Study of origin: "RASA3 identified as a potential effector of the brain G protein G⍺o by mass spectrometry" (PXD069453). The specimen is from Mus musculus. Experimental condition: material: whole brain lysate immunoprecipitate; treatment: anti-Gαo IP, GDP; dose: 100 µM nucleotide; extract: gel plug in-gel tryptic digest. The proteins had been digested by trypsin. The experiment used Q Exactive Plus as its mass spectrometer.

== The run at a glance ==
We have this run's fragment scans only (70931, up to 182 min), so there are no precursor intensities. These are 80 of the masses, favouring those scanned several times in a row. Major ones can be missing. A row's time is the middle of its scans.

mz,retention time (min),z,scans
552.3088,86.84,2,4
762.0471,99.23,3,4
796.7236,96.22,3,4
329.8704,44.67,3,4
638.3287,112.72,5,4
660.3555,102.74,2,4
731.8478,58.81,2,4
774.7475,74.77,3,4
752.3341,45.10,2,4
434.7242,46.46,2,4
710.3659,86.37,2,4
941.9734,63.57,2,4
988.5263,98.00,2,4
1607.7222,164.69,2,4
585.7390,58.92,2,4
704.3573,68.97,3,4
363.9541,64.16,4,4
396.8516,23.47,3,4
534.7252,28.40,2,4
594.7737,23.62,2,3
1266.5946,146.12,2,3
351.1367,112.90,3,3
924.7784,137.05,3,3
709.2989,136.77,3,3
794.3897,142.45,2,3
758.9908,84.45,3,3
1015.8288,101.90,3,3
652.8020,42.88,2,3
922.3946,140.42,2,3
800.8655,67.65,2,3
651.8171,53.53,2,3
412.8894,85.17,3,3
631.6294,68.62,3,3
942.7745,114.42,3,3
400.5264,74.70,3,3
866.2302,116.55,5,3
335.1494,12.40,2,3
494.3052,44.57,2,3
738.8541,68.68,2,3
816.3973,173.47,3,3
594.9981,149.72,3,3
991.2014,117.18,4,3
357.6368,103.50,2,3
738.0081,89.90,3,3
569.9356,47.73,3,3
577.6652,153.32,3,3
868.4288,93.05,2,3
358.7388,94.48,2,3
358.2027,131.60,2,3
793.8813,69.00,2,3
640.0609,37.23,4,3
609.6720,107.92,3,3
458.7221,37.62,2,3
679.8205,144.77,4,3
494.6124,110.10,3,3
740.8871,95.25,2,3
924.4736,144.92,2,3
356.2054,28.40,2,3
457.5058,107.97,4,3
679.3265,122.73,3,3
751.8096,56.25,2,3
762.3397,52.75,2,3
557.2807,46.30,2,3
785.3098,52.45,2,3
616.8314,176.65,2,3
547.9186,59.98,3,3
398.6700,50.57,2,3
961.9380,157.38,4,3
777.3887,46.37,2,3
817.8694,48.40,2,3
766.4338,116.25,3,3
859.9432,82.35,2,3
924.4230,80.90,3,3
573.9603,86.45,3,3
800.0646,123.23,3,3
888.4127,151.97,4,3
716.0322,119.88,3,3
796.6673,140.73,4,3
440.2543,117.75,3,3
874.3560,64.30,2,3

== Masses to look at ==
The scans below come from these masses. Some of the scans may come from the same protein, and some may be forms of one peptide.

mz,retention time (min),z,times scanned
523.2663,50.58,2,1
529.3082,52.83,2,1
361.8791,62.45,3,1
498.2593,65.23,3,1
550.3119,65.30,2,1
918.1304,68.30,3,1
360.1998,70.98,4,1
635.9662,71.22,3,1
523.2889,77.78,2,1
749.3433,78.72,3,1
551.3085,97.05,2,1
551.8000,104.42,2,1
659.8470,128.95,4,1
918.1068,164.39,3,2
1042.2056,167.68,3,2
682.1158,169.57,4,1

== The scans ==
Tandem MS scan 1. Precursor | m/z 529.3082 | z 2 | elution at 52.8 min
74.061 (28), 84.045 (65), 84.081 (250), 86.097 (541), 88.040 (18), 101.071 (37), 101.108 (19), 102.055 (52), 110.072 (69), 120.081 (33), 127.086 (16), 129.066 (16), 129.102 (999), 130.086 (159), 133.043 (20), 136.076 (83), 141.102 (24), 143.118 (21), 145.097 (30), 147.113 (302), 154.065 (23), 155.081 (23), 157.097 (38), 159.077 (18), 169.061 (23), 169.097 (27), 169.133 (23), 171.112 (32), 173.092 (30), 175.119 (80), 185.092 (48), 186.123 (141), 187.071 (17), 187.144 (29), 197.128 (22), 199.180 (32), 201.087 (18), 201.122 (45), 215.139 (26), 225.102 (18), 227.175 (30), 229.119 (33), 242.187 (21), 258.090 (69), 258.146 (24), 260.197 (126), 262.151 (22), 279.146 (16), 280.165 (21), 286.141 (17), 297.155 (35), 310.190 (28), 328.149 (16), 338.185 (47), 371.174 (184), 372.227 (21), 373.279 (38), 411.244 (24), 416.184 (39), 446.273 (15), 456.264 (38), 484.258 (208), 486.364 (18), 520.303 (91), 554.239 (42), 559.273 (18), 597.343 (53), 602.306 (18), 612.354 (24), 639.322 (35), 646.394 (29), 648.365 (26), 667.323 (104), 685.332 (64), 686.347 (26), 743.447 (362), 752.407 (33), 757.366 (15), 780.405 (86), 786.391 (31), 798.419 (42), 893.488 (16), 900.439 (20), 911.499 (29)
Putative peptide: EGKPC(+57.02)IIIK, probability 99%
Source protein: Sodium/potassium-transporting ATPase subunit beta-1 (Atp1b1, P14094)
Interpreted peaks: y1 +K (147.113), y2 +I (260.197), y3 +I (373.279), y4 +I (486.364), y5 +C(+57.02) (646.394), y6 +P (743.447), y6^2+ (372.227), b2 +EG (187.071), b6 (685.332), b7 +I (798.419), b8 +I (911.499), y1-H2O (129.102), y1-NH3 (130.086), y2-H2O (242.187), b2-H2O (169.061), b3-H2O (297.155), b5-H2O (554.239), b6-H2O (667.323), b7-H2O (780.405), b8-H2O (893.488), a1 (102.055), a2 (159.077), p-H2O^2+ (520.303), internal PC(+57.02)I (371.174), internal PC(+57.02)II (484.258), internal PC(+57.02)III (597.343), imm. E-H2O (84.045), imm. K-NH3 (84.081), imm. L/I (86.097), imm. K (101.108), imm. C(cam) (133.043)

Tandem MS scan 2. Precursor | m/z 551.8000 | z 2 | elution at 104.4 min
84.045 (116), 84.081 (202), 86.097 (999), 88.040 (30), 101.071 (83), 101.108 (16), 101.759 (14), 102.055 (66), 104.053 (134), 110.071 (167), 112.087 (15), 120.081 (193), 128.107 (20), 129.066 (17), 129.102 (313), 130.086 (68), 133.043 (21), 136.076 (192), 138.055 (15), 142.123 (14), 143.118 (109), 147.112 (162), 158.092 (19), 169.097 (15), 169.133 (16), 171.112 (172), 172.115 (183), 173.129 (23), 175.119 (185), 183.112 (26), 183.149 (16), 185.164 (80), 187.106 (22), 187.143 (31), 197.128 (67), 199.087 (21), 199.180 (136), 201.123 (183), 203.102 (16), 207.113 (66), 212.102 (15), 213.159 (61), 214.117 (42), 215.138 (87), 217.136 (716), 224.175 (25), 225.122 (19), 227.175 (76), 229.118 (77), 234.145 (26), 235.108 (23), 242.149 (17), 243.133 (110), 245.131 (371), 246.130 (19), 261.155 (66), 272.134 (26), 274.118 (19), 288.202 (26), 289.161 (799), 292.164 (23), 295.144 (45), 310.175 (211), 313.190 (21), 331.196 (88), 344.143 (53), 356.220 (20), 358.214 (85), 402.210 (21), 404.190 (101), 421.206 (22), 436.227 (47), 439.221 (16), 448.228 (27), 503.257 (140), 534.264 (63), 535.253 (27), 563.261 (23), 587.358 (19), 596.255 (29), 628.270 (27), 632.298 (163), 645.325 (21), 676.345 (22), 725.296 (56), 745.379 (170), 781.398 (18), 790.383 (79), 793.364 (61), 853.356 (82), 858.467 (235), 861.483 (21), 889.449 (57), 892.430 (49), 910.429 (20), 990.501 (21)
Putative peptide: MILLEVN(+0.98)NR, probability 99%
Source protein: Actin-related protein 2/3 complex subunit 2 (Arpc2, Q9CVB6)
Interpreted peaks: y1 +R (175.119), y2 +N (289.161), y3 +N(+0.98) (404.190), y4 +V (503.257), y5 +E (632.298), y6 +L (745.379), y7 +L (858.467), b2 +MI (245.131), b3 +L (358.214), y1-NH3 (158.092), y2-NH3 (272.134), a2 (217.136), internal IL-CO (199.180), internal EV-CO (201.123), internal LE-CO (215.138), internal LE-H2O (225.122), internal IL (227.175), internal EV (229.118), internal LE (243.133), internal EVN(+0.98) (344.143), internal LLE (356.220), imm. E-H2O (84.045), imm. L/I (86.097), imm. E (102.055), imm. M (104.053), imm. R-NH3 (112.087)

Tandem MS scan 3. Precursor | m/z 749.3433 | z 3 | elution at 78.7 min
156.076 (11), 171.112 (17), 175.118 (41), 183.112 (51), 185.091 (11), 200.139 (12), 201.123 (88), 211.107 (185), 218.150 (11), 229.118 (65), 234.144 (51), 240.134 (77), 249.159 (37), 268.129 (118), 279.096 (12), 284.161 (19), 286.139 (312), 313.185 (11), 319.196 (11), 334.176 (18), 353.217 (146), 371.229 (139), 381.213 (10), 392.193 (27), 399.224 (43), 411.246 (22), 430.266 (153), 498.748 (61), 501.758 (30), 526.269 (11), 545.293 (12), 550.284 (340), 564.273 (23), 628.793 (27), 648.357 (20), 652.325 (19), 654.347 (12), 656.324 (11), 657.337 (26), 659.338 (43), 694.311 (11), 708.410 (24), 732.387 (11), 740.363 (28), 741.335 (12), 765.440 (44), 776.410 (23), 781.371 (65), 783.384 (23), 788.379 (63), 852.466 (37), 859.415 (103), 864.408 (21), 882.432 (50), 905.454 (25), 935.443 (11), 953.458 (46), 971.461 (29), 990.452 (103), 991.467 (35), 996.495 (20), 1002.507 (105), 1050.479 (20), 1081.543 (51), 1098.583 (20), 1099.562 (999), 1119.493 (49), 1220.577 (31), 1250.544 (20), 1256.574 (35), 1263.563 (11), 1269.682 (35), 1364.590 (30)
Putative peptide: KAVSMHEVNMEMAENDPVSK, probability 99%
Source protein: Sodium/calcium exchanger 1 (Slc8a1, P70414)
Interpreted peaks: y2 +SK (234.144), y4 +PV (430.266), y5 +D (545.293), y6 +N (659.338), y7 +E (788.379), y8 +A (859.415), y9 +M (990.452), y10 +E (1119.493), y11 +M (1250.544), y12 +N (1364.590), b2 +KA (200.139), b6 (654.347), b7 +E (783.384), b7^2+ (392.193), b9 +VN (996.495), b9^2+ (498.748), b10^2+ +M (564.273), b11 +E (1256.574), b11^2+ (628.793), b12^2+ +M (694.311), b19^2+ (1050.479), b2-NH3 (183.112), internal PVS (284.161)

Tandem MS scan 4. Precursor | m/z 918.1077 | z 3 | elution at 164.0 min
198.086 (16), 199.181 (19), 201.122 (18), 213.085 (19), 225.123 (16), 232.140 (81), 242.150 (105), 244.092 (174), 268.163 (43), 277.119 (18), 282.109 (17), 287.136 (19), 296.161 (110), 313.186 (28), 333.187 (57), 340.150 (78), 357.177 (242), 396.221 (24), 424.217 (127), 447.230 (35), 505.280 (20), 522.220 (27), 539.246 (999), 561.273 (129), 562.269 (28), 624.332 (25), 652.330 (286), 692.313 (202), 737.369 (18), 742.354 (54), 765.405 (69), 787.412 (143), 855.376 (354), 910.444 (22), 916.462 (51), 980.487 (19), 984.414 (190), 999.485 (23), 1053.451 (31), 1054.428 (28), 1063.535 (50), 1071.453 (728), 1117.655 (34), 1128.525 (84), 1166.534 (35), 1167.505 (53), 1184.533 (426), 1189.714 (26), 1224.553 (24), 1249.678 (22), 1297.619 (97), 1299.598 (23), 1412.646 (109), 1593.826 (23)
Putative peptide: VAEC(+57.02)NAVRQALQDLLSEYMNNTGR, probability 90%
Source protein: Catenin alpha-2 (Ctnna2, Q61301)
Interpreted peaks: y2 +GR (232.140), y3 +T (333.187), y4 +N (447.230), y5 +N (561.273), y6 +M (692.313), y7 +Y (855.376), y8 +E (984.414), y9 +S (1071.453), y10 +L (1184.533), y11 +L (1297.619), y12 +D (1412.646), y9-NH3 (1054.428), y10-H2O (1166.534), y10-NH3 (1167.505), internal LS (201.122), internal LQ (242.150), internal QD (244.092), internal QAL (313.186), internal LQD (357.177)

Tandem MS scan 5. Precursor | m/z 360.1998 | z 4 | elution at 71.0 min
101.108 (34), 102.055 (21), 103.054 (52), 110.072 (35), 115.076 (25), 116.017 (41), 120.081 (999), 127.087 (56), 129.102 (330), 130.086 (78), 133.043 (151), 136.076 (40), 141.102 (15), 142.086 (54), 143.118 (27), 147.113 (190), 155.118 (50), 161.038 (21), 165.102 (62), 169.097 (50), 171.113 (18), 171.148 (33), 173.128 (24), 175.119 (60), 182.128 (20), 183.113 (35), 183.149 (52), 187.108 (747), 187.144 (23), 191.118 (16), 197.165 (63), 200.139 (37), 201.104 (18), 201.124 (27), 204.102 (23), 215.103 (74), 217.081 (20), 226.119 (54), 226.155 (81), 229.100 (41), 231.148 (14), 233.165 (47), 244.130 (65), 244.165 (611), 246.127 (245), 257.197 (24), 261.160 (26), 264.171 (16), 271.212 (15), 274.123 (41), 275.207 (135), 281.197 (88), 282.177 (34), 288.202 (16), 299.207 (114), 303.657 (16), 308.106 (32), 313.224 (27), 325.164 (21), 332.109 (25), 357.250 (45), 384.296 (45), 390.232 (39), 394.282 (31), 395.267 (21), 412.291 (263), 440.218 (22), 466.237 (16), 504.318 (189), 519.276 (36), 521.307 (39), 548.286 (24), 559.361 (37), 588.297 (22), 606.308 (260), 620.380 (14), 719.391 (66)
Putative peptide: KAVLFC(+57.02)LSEDKK, probability 99%
Source protein: Cofilin-1 (Cfl1, P18760)
Interpreted peaks: y1 +K (147.113), y2 +K (275.207), y3 +D (390.232), y4 +E (519.276), y5 +S (606.308), y5^2+ (303.657), y7^2+ +C(+57.02)L (440.218), b2 +KA (200.139), b3 +V (299.207), b4 +L (412.291), b5 +F (559.361), b6 +C(+57.02) (719.391), y1-H2O (129.102), y1-NH3 (130.086), y2-H2O (257.197), y3-NH3^2+ (187.108), y5-H2O (588.297), b2-H2O (182.128), b2-NH3 (183.113), b3-H2O (281.197), b3-H2O^2+ (141.102), b4-H2O (394.282), b4-NH3 (395.267), a1 (101.108), a3 (271.212), a4 (384.296), internal AV-CO (143.118), internal AV (171.113), internal LS-CO (173.128), internal LS (201.124), internal SE (217.081), internal LF-CO (233.165), internal DK (244.130), internal C(+57.02)L-CO (246.127), internal LF (261.160), internal C(+57.02)L (274.123), internal FC(+57.02) (308.106), internal SED (332.109), imm. E (102.055), imm. F (120.081), imm. C(cam) (133.043)

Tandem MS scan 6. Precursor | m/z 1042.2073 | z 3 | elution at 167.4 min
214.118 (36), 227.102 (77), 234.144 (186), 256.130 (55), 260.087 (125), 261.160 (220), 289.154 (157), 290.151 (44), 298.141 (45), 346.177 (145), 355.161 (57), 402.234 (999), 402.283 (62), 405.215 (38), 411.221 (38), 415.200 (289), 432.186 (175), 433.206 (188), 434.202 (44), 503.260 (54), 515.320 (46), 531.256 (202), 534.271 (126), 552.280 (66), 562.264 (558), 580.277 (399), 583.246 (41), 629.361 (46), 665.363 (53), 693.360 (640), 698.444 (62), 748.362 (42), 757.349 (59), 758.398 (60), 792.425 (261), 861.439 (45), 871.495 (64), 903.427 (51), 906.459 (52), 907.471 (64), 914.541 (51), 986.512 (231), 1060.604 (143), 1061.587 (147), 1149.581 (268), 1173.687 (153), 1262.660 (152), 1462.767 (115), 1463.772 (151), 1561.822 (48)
Putative peptide: (+26.02)-VYGSFLVNPEPGYNVSLLYDLENLPASK, probability 90%
Source protein: Actin-related protein 2/3 complex subunit 2 (Arpc2, Q9CVB6)
Interpreted peaks: y2 +SK (234.144), y4 +PA (402.234), y5 +L (515.320), y6 +N (629.361), y7 +E (758.398), y8 +L (871.495), y9 +D (986.512), y10 +Y (1149.581), y11 +L (1262.660), y13 +SL (1462.767), y14 +V (1561.822), b2 +(+26.02)-VY (289.154), b3 +G (346.177), b4 +S (433.206), b5 +F (580.277), b6 +L (693.360), b7 +V (792.425), b8 +N (906.459), b4-H2O (415.200), b5-H2O (562.264), a2 (261.160), a4 (405.215), a5 (552.280), a6 (665.363), internal VN (214.118), internal PE (227.102), internal PAS (256.130), internal PGYN (432.186), internal GYNV (434.202), internal PGYNV (531.256), y13 iso1 (1463.772)

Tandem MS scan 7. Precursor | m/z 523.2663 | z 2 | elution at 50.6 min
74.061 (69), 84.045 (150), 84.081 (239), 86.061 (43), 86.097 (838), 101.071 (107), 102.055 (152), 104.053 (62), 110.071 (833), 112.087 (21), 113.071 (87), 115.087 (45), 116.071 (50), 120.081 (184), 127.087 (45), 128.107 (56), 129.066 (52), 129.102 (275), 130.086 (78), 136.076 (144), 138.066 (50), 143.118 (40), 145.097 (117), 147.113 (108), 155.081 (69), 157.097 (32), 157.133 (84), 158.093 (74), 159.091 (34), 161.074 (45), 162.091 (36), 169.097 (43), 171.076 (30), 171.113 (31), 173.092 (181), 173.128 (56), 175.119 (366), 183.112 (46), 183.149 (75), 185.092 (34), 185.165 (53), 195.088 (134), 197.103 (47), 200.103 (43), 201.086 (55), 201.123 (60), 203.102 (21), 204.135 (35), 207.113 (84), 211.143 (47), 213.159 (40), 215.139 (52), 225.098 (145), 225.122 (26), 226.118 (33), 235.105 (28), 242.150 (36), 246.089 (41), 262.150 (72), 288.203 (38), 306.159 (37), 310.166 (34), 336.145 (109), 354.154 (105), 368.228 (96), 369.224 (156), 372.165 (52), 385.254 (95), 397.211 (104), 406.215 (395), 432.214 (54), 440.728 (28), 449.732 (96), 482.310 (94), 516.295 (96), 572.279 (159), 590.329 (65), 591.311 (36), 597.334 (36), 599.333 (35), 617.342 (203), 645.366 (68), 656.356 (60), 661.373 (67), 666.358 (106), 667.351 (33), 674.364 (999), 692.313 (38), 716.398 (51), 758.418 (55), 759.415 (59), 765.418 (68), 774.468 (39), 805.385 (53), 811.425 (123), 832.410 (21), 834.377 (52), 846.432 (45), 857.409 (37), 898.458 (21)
Putative peptide: FSHGTMPLR, probability 99%
Source protein: Very-long-chain enoyl-CoA reductase (Tecr, Q9CY27)
Interpreted peaks: y1 +R (175.119), y2 +L (288.203), y3 +P (385.254), y4 +M (516.295), y5 +T (617.342), y6 +G (674.364), y7 +H (811.425), y7^2+ (406.215), y8 +S (898.458), y8^2+ (449.732), b2 +FS (235.105), b3 +H (372.165), y1-NH3 (158.093), y3-NH3 (368.228), y5-H2O (599.333), y6-H2O (656.356), y7-H2O^2+ (397.211), y8-H2O^2+ (440.728), b3-H2O (354.154), a2 (207.113), internal PL-CO (183.149), internal HG (195.088), internal SH-CO (197.103), internal PL (211.143), internal SH (225.098), imm. T (74.061), imm. L/I (86.097), imm. M (104.053), imm. H (110.071), imm. R-NH3 (112.087), imm. F (120.081)

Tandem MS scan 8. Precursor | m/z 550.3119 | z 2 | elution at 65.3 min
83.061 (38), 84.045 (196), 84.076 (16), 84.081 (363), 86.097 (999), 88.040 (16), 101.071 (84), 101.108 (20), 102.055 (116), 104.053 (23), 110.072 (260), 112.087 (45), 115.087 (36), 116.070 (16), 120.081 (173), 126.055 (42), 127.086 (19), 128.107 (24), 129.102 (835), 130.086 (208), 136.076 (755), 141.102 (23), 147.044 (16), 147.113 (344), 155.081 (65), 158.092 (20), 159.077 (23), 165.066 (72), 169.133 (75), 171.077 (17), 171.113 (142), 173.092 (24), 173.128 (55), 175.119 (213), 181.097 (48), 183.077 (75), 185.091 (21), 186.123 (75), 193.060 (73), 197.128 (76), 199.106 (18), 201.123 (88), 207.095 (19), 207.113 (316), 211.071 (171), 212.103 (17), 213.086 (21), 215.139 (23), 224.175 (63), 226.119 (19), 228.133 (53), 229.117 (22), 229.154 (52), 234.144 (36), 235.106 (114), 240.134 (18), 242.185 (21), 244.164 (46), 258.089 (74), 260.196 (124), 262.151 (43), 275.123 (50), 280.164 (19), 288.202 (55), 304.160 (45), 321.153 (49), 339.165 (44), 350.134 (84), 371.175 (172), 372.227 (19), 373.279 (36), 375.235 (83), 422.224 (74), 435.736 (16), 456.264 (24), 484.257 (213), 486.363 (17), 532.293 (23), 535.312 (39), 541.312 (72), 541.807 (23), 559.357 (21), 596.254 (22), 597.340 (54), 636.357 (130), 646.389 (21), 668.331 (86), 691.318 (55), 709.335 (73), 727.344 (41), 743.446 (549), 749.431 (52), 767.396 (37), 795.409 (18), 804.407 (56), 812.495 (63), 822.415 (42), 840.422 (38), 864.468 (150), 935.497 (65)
Putative peptide: (+42.01)-EGKPC(+57.02)IIIK, probability 40%
Source protein: Sodium/potassium-transporting ATPase subunit beta-1 (Atp1b1, P14094), if the peptide is right
Interpreted peaks: y1 +K (147.113), y2 +I (260.196), y3 +I (373.279), y4 +I (486.363), y5 +C(+57.02) (646.389), y6 +P (743.446), y6^2+ (372.227), b6 (727.344), b7 +I (840.422), y1-H2O (129.102), y1-NH3 (130.086), y2-H2O (242.185), b2-H2O (211.071), b3-H2O (339.165), b5-H2O (596.254), b6-H2O (709.335), b7-H2O (822.415), b8-H2O (935.497), p-H2O^2+ (541.312), internal PC(+57.02)I (371.175), internal PC(+57.02)II (484.257), internal PC(+57.02)III (597.340), imm. E-H2O (84.045), imm. K-NH3 (84.081), imm. L/I (86.097), imm. K (101.108), imm. E (102.055)

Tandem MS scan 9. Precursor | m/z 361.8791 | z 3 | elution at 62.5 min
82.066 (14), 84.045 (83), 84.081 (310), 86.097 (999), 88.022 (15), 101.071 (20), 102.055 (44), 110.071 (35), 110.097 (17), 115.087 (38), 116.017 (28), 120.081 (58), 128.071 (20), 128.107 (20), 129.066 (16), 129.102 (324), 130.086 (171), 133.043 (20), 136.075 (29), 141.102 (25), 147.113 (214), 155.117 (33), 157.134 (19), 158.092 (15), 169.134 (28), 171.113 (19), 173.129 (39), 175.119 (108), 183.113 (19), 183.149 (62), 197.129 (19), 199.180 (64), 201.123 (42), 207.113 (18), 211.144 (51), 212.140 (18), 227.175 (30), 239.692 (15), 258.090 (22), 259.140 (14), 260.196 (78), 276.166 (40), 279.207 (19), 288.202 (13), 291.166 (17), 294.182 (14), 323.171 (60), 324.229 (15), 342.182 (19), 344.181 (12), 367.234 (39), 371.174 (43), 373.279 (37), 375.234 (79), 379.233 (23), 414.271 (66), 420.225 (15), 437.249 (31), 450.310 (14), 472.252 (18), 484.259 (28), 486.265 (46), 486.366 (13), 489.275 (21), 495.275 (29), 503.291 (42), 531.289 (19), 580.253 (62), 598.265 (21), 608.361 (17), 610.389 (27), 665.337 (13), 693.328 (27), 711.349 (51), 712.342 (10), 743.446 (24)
Compared with scan 1, the neutral mass is about 26.01 Da heavier. The peaks in common include that scan's y1, y2, y3, y4 and y6. Moved by the same mass: that scan's b6 to 711.349.
Putative peptide: (+26.02)-EGKPC(+57.02)IIIK, probability 85%
Source protein: Sodium/potassium-transporting ATPase subunit beta-1 (Atp1b1, P14094)
Interpreted peaks: y1 +K (147.113), y2 +I (260.196), y3 +I (373.279), y4 +I (486.366), y6 +PC(+57.02) (743.446), b5 (598.265), b6 +I (711.349), y1-H2O (129.102), y1-NH3 (130.086), b3-H2O (323.171), b4-H2O (420.225), b5-H2O (580.253), a1 (128.071), internal II-CO (199.180), internal II (227.175), internal PC(+57.02) (258.090), internal PC(+57.02)I (371.174), internal PC(+57.02)II (484.259), imm. E-H2O (84.045), imm. K-NH3 (84.081), imm. L/I (86.097), imm. E (102.055), imm. C(cam) (133.043)

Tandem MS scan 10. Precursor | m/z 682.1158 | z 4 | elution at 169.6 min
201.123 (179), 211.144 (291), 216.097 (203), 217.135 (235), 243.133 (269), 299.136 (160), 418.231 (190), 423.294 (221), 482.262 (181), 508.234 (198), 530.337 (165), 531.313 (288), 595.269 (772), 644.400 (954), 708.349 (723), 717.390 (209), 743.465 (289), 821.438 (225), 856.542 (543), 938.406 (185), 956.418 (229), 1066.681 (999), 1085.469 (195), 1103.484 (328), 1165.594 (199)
Putative peptide: AVMDHISDSFLETNVPLLVLIEAAK, probability 90%
Source protein: Catenin alpha-2 (Ctnna2, Q61301)
Interpreted peaks: y4 (418.231), y5 +I (531.313), y6 +L (644.400), y7 +V (743.465), y8 +L (856.542), y10 +PL (1066.681), b9 (956.418), b10 +F (1103.484), y2-NH3 (201.123), b9-H2O (938.406), b10-H2O (1085.469), internal PL (211.144), internal TN (216.097), internal LE (243.133), internal VPLL (423.294)

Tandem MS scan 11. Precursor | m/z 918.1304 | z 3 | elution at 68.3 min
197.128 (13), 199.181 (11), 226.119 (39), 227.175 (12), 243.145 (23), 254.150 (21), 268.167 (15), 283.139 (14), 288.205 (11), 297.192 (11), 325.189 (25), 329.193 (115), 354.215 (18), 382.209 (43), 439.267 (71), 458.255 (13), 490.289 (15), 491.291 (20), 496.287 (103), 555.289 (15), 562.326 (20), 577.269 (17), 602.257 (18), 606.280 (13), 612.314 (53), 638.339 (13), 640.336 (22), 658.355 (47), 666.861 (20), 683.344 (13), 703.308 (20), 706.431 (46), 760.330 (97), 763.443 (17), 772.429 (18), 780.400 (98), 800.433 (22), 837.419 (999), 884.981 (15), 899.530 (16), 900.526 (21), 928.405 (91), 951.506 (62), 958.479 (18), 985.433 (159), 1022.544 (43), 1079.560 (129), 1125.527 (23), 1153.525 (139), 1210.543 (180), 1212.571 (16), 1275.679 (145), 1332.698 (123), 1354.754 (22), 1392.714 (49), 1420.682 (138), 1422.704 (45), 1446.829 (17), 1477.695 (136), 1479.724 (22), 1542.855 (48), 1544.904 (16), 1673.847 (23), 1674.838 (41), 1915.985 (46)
Putative peptide: not identified

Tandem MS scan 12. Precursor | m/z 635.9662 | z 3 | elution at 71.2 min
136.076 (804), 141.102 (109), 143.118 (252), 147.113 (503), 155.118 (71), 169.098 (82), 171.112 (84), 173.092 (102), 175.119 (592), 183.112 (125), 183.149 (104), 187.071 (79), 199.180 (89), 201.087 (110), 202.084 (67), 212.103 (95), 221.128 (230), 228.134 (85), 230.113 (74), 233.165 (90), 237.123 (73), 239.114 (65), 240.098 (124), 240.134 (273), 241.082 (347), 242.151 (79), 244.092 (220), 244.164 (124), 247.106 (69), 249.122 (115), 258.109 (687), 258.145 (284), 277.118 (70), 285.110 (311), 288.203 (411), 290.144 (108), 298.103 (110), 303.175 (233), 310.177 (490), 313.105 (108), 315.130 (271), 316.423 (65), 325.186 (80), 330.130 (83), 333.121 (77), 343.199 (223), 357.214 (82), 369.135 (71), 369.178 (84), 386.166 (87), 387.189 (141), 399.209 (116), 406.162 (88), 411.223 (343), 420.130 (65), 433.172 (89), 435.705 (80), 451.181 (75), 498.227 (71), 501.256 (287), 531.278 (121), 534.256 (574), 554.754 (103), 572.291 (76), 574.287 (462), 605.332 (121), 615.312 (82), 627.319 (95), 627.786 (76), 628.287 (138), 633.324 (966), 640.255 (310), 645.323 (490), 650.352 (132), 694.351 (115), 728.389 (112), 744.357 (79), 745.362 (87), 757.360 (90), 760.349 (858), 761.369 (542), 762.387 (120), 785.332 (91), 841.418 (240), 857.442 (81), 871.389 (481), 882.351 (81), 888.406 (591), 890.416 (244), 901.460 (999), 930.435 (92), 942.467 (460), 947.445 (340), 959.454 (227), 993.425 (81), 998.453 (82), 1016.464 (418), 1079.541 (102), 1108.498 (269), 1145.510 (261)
Putative peptide: KEEFVQEGAQDAYTYK, probability 99%
Source protein: Vesicular glutamate transporter 2 (Slc17a6, Q8BLE7)
Interpreted peaks: y1 +K (147.113), y2 +Y (310.177), y3 +T (411.223), y4 +Y (574.287), y5 +A (645.323), y6 +D (760.349), y7 +Q (888.406), y8 +A (959.454), y9 +G (1016.464), y10 +E (1145.510), b2 +KE (258.145), b3 +E (387.189), b4 +F (534.256), b5 +V (633.324), b7 +QE (890.416), b8 +G (947.445), y5-H2O (627.319), y7-NH3 (871.389), y7-H2O^2+ (435.705), y9-H2O (998.453), b2-H2O (240.134), b3-H2O (369.178), b5-H2O (615.312), b6-NH3 (744.357), a5 (605.332), internal EG (187.071), internal VQ (228.134), internal QE-CO (230.113), internal QE-H2O (240.098), internal QD (244.092), internal EF-CO (249.122), internal QE (258.109), internal EF (277.118), internal QEG (315.130), internal QEGA (386.166), internal EEF (406.162), internal DAYT (451.181), imm. Y (136.076)

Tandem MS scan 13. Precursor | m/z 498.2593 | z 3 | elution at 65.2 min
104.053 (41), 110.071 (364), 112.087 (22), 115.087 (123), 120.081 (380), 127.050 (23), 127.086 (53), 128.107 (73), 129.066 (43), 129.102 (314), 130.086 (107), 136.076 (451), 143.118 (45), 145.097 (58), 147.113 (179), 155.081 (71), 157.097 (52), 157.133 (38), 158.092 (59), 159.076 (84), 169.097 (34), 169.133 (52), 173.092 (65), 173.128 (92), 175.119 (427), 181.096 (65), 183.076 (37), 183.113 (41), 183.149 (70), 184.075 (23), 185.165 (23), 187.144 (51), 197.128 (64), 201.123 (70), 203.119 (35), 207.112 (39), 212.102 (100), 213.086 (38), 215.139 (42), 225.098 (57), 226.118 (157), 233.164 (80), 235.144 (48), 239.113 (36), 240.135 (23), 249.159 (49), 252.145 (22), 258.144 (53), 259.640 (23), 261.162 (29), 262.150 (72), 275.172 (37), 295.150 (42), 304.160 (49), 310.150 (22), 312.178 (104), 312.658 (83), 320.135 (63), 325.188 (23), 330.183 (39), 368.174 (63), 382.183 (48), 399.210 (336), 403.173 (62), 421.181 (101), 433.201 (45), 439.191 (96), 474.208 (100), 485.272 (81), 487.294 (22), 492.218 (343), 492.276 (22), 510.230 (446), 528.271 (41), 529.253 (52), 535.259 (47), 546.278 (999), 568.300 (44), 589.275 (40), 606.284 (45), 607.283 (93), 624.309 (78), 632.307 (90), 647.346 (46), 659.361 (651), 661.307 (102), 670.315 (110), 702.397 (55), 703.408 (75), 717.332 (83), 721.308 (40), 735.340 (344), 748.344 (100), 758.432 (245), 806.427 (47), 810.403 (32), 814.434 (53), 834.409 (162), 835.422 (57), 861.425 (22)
Putative peptide: (+42.01)-ASHTAPQVLFSHR, probability 85%
Source protein: Actin-related protein 2/3 complex subunit 2 (Arpc2, Q9CVB6)
Interpreted peaks: y1 +R (175.119), y2 +H (312.178), y3 +S (399.210), y4 +F (546.278), y5 +L (659.361), y5^2+ (330.183), y6 +V (758.432), y8^2+ +PQ (492.276), b4 (439.191), b5 +A (510.230), b6 +P (607.283), b7 +Q (735.340), b7^2+ (368.174), b8 +V (834.409), y1-NH3 (158.092), y2-NH3 (295.150), y3-NH3 (382.183), y4-H2O (528.271), y4-NH3 (529.253), b2-H2O (183.076), b3-H2O (320.135), b4-H2O (421.181), b5-H2O (492.218), b6-H2O (589.275), b7-H2O (717.332), a2 (173.092), a3 (310.150), internal AP (169.097), internal SH (225.098), internal PQ (226.118), internal LF-CO (233.164), internal HT (239.113), internal LF (261.162), internal PQV (325.188), imm. H (110.071), imm. R-NH3 (112.087), imm. F (120.081)

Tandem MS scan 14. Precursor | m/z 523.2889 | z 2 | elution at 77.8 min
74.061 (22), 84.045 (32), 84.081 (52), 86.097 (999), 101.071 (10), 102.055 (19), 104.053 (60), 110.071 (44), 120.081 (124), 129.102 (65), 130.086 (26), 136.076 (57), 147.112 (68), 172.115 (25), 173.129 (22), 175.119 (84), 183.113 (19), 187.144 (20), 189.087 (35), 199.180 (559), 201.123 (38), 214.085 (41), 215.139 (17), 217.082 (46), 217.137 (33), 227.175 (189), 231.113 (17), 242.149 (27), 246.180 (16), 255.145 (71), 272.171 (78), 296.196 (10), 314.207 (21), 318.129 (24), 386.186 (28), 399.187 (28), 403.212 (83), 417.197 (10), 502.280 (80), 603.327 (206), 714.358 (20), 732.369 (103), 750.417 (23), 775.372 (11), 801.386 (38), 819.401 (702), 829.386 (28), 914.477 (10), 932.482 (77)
Putative peptide: LLSETVMPR, probability 99%
Source protein: Catenin alpha-2 (Ctnna2, Q61301)
Interpreted peaks: y1 +R (175.119), y2 +P (272.171), y3 +M (403.212), y4 +V (502.280), y5 +T (603.327), y6 +E (732.369), y7 +S (819.401), y8 +L (932.482), b2 +LL (227.175), b3 +S (314.207), y2-NH3 (255.145), y3-NH3 (386.186), y6-H2O (714.358), y7-H2O (801.386), y8-H2O (914.477), b3-H2O (296.196), a2 (199.180), internal LS-CO (173.129), internal LS-H2O (183.113), internal SE-CO (189.087), internal LS (201.123), internal SE (217.082), internal SET (318.129), internal SETV (417.197), imm. T (74.061), imm. E-H2O (84.045), imm. L/I (86.097), imm. E (102.055), imm. M (104.053)

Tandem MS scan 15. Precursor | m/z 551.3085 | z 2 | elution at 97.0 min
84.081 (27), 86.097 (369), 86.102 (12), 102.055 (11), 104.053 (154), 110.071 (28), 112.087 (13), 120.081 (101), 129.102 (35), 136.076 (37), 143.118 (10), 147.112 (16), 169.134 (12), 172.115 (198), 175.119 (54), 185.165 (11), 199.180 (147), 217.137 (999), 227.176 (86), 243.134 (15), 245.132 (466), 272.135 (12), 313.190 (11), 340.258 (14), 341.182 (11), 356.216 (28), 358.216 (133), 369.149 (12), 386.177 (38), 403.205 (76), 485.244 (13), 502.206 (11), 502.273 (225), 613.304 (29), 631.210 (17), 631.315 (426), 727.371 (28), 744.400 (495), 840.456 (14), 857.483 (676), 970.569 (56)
Relative to scan 2, the neutral mass is about 0.98 Da lighter. The peaks in common include scan 2's b2, b3 and y1. Moved by the same mass: that scan's y3 to 403.205, y4 to 502.273, y5 to 631.315, y6 to 744.400, y7 to 857.483.
Putative peptide: MILLEVNNR, probability 99%
Source protein: Actin-related protein 2/3 complex subunit 2 (Arpc2, Q9CVB6)
Interpreted peaks: y1 +R (175.119), y3 +NN (403.205), y4 +V (502.273), y5 +E (631.315), y6 +L (744.400), y7 +L (857.483), y8 +I (970.569), b2 +MI (245.132), b3 +L (358.216), y2-NH3 (272.135), y3-NH3 (386.177), y4-NH3 (485.244), y5-H2O (613.304), y6-NH3 (727.371), y7-NH3 (840.456), a2 (217.137), internal IL-CO (199.180), internal IL (227.176), internal LE (243.134), internal ILL (340.258), internal LLE (356.216), imm. L/I (86.097), imm. E (102.055), imm. M (104.053), imm. R-NH3 (112.087)

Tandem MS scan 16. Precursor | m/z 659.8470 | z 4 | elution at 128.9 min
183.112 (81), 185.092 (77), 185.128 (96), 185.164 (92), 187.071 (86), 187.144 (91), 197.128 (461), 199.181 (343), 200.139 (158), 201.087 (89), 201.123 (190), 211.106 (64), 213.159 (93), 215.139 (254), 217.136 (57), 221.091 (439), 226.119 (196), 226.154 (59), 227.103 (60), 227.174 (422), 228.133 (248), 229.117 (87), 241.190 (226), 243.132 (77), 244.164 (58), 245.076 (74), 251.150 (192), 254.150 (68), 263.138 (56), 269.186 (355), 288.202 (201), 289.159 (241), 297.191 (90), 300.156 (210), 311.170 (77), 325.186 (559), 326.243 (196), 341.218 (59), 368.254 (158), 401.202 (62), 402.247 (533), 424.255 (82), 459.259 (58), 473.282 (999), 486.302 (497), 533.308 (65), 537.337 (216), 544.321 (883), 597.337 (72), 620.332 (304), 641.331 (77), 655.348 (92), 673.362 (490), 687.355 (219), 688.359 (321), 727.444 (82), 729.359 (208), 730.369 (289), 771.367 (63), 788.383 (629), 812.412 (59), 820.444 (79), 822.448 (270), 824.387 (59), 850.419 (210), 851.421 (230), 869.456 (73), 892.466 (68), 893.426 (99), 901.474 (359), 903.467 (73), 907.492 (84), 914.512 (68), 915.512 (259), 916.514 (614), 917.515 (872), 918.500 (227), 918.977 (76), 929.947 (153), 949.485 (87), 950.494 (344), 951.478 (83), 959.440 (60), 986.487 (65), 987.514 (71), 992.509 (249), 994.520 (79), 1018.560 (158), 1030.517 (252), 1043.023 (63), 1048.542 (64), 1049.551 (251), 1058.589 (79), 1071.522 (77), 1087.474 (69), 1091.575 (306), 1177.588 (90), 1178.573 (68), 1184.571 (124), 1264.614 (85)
Putative peptide: AGPVQVLIVKDDHSFELDEAALNR, probability 98%
Source protein: Atlastin-1 (Atl1, Q8BH66)
Interpreted peaks: y2 +NR (289.159), y3 +L (402.247), y4 +A (473.282), y5 +A (544.321), y6 +E (673.362), y7 +D (788.383), y8 +L (901.474), y9 +E (1030.517), y10 +F (1177.588), y11 +S (1264.614), y16^2+ (929.947), y17^2+ +I (986.487), y18^2+ +L (1043.023), b3 +AGP (226.119), b4 +V (325.186), b18^3+ (655.348), y7-NH3 (771.367), a4 (297.191), internal GPV (254.150), internal VLI (326.243), internal QVL (341.218), internal PVQV (424.255), internal PVQVL (537.337)

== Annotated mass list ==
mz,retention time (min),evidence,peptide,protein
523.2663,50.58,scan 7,FSHGTMPLR,Tecr
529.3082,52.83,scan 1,EGKPC(+57.02)IIIK,Atp1b1
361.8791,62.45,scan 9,(+26.02)-EGKPC(+57.02)IIIK,Atp1b1
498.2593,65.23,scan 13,(+42.01)-ASHTAPQVLFSHR,Arpc2
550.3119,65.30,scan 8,(+42.01)-EGKPC(+57.02)IIIK (only a guess),"Atp1b1, if the peptide is right"
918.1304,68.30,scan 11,no label,-
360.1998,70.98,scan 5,KAVLFC(+57.02)LSEDKK,Cfl1
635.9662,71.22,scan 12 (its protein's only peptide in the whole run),KEEFVQEGAQDAYTYK,Slc17a6 (rests on one peptide)
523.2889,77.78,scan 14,LLSETVMPR,Ctnna2
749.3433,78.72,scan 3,KAVSMHEVNMEMAENDPVSK,Slc8a1
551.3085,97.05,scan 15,MILLEVNNR,Arpc2
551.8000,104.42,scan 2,MILLEVN(+0.98)NR,Arpc2
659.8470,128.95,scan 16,AGPVQVLIVKDDHSFELDEAALNR,Atl1
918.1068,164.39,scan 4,VAEC(+57.02)NAVRQALQDLLSEYMNNTGR,Ctnna2
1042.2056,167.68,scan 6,(+26.02)-VYGSFLVNPEPGYNVSLLYDLENLPASK,Arpc2
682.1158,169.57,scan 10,AVMDHISDSFLETNVPLLVLIEAAK,Ctnna2

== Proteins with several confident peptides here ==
- Scans 2, 6, 13 and 15: 3 peptides of Actin-related protein 2/3 complex subunit 2 (Arpc2, Q9CVB6). These scans cover residues 1-9, 79-106 and 191-203 of its 300 residues.
- Scans 4, 10 and 14: 3 peptides of Catenin alpha-2 (Ctnna2, Q61301). These scans cover residues 332-355, 383-407 and 576-584 of its 953 residues.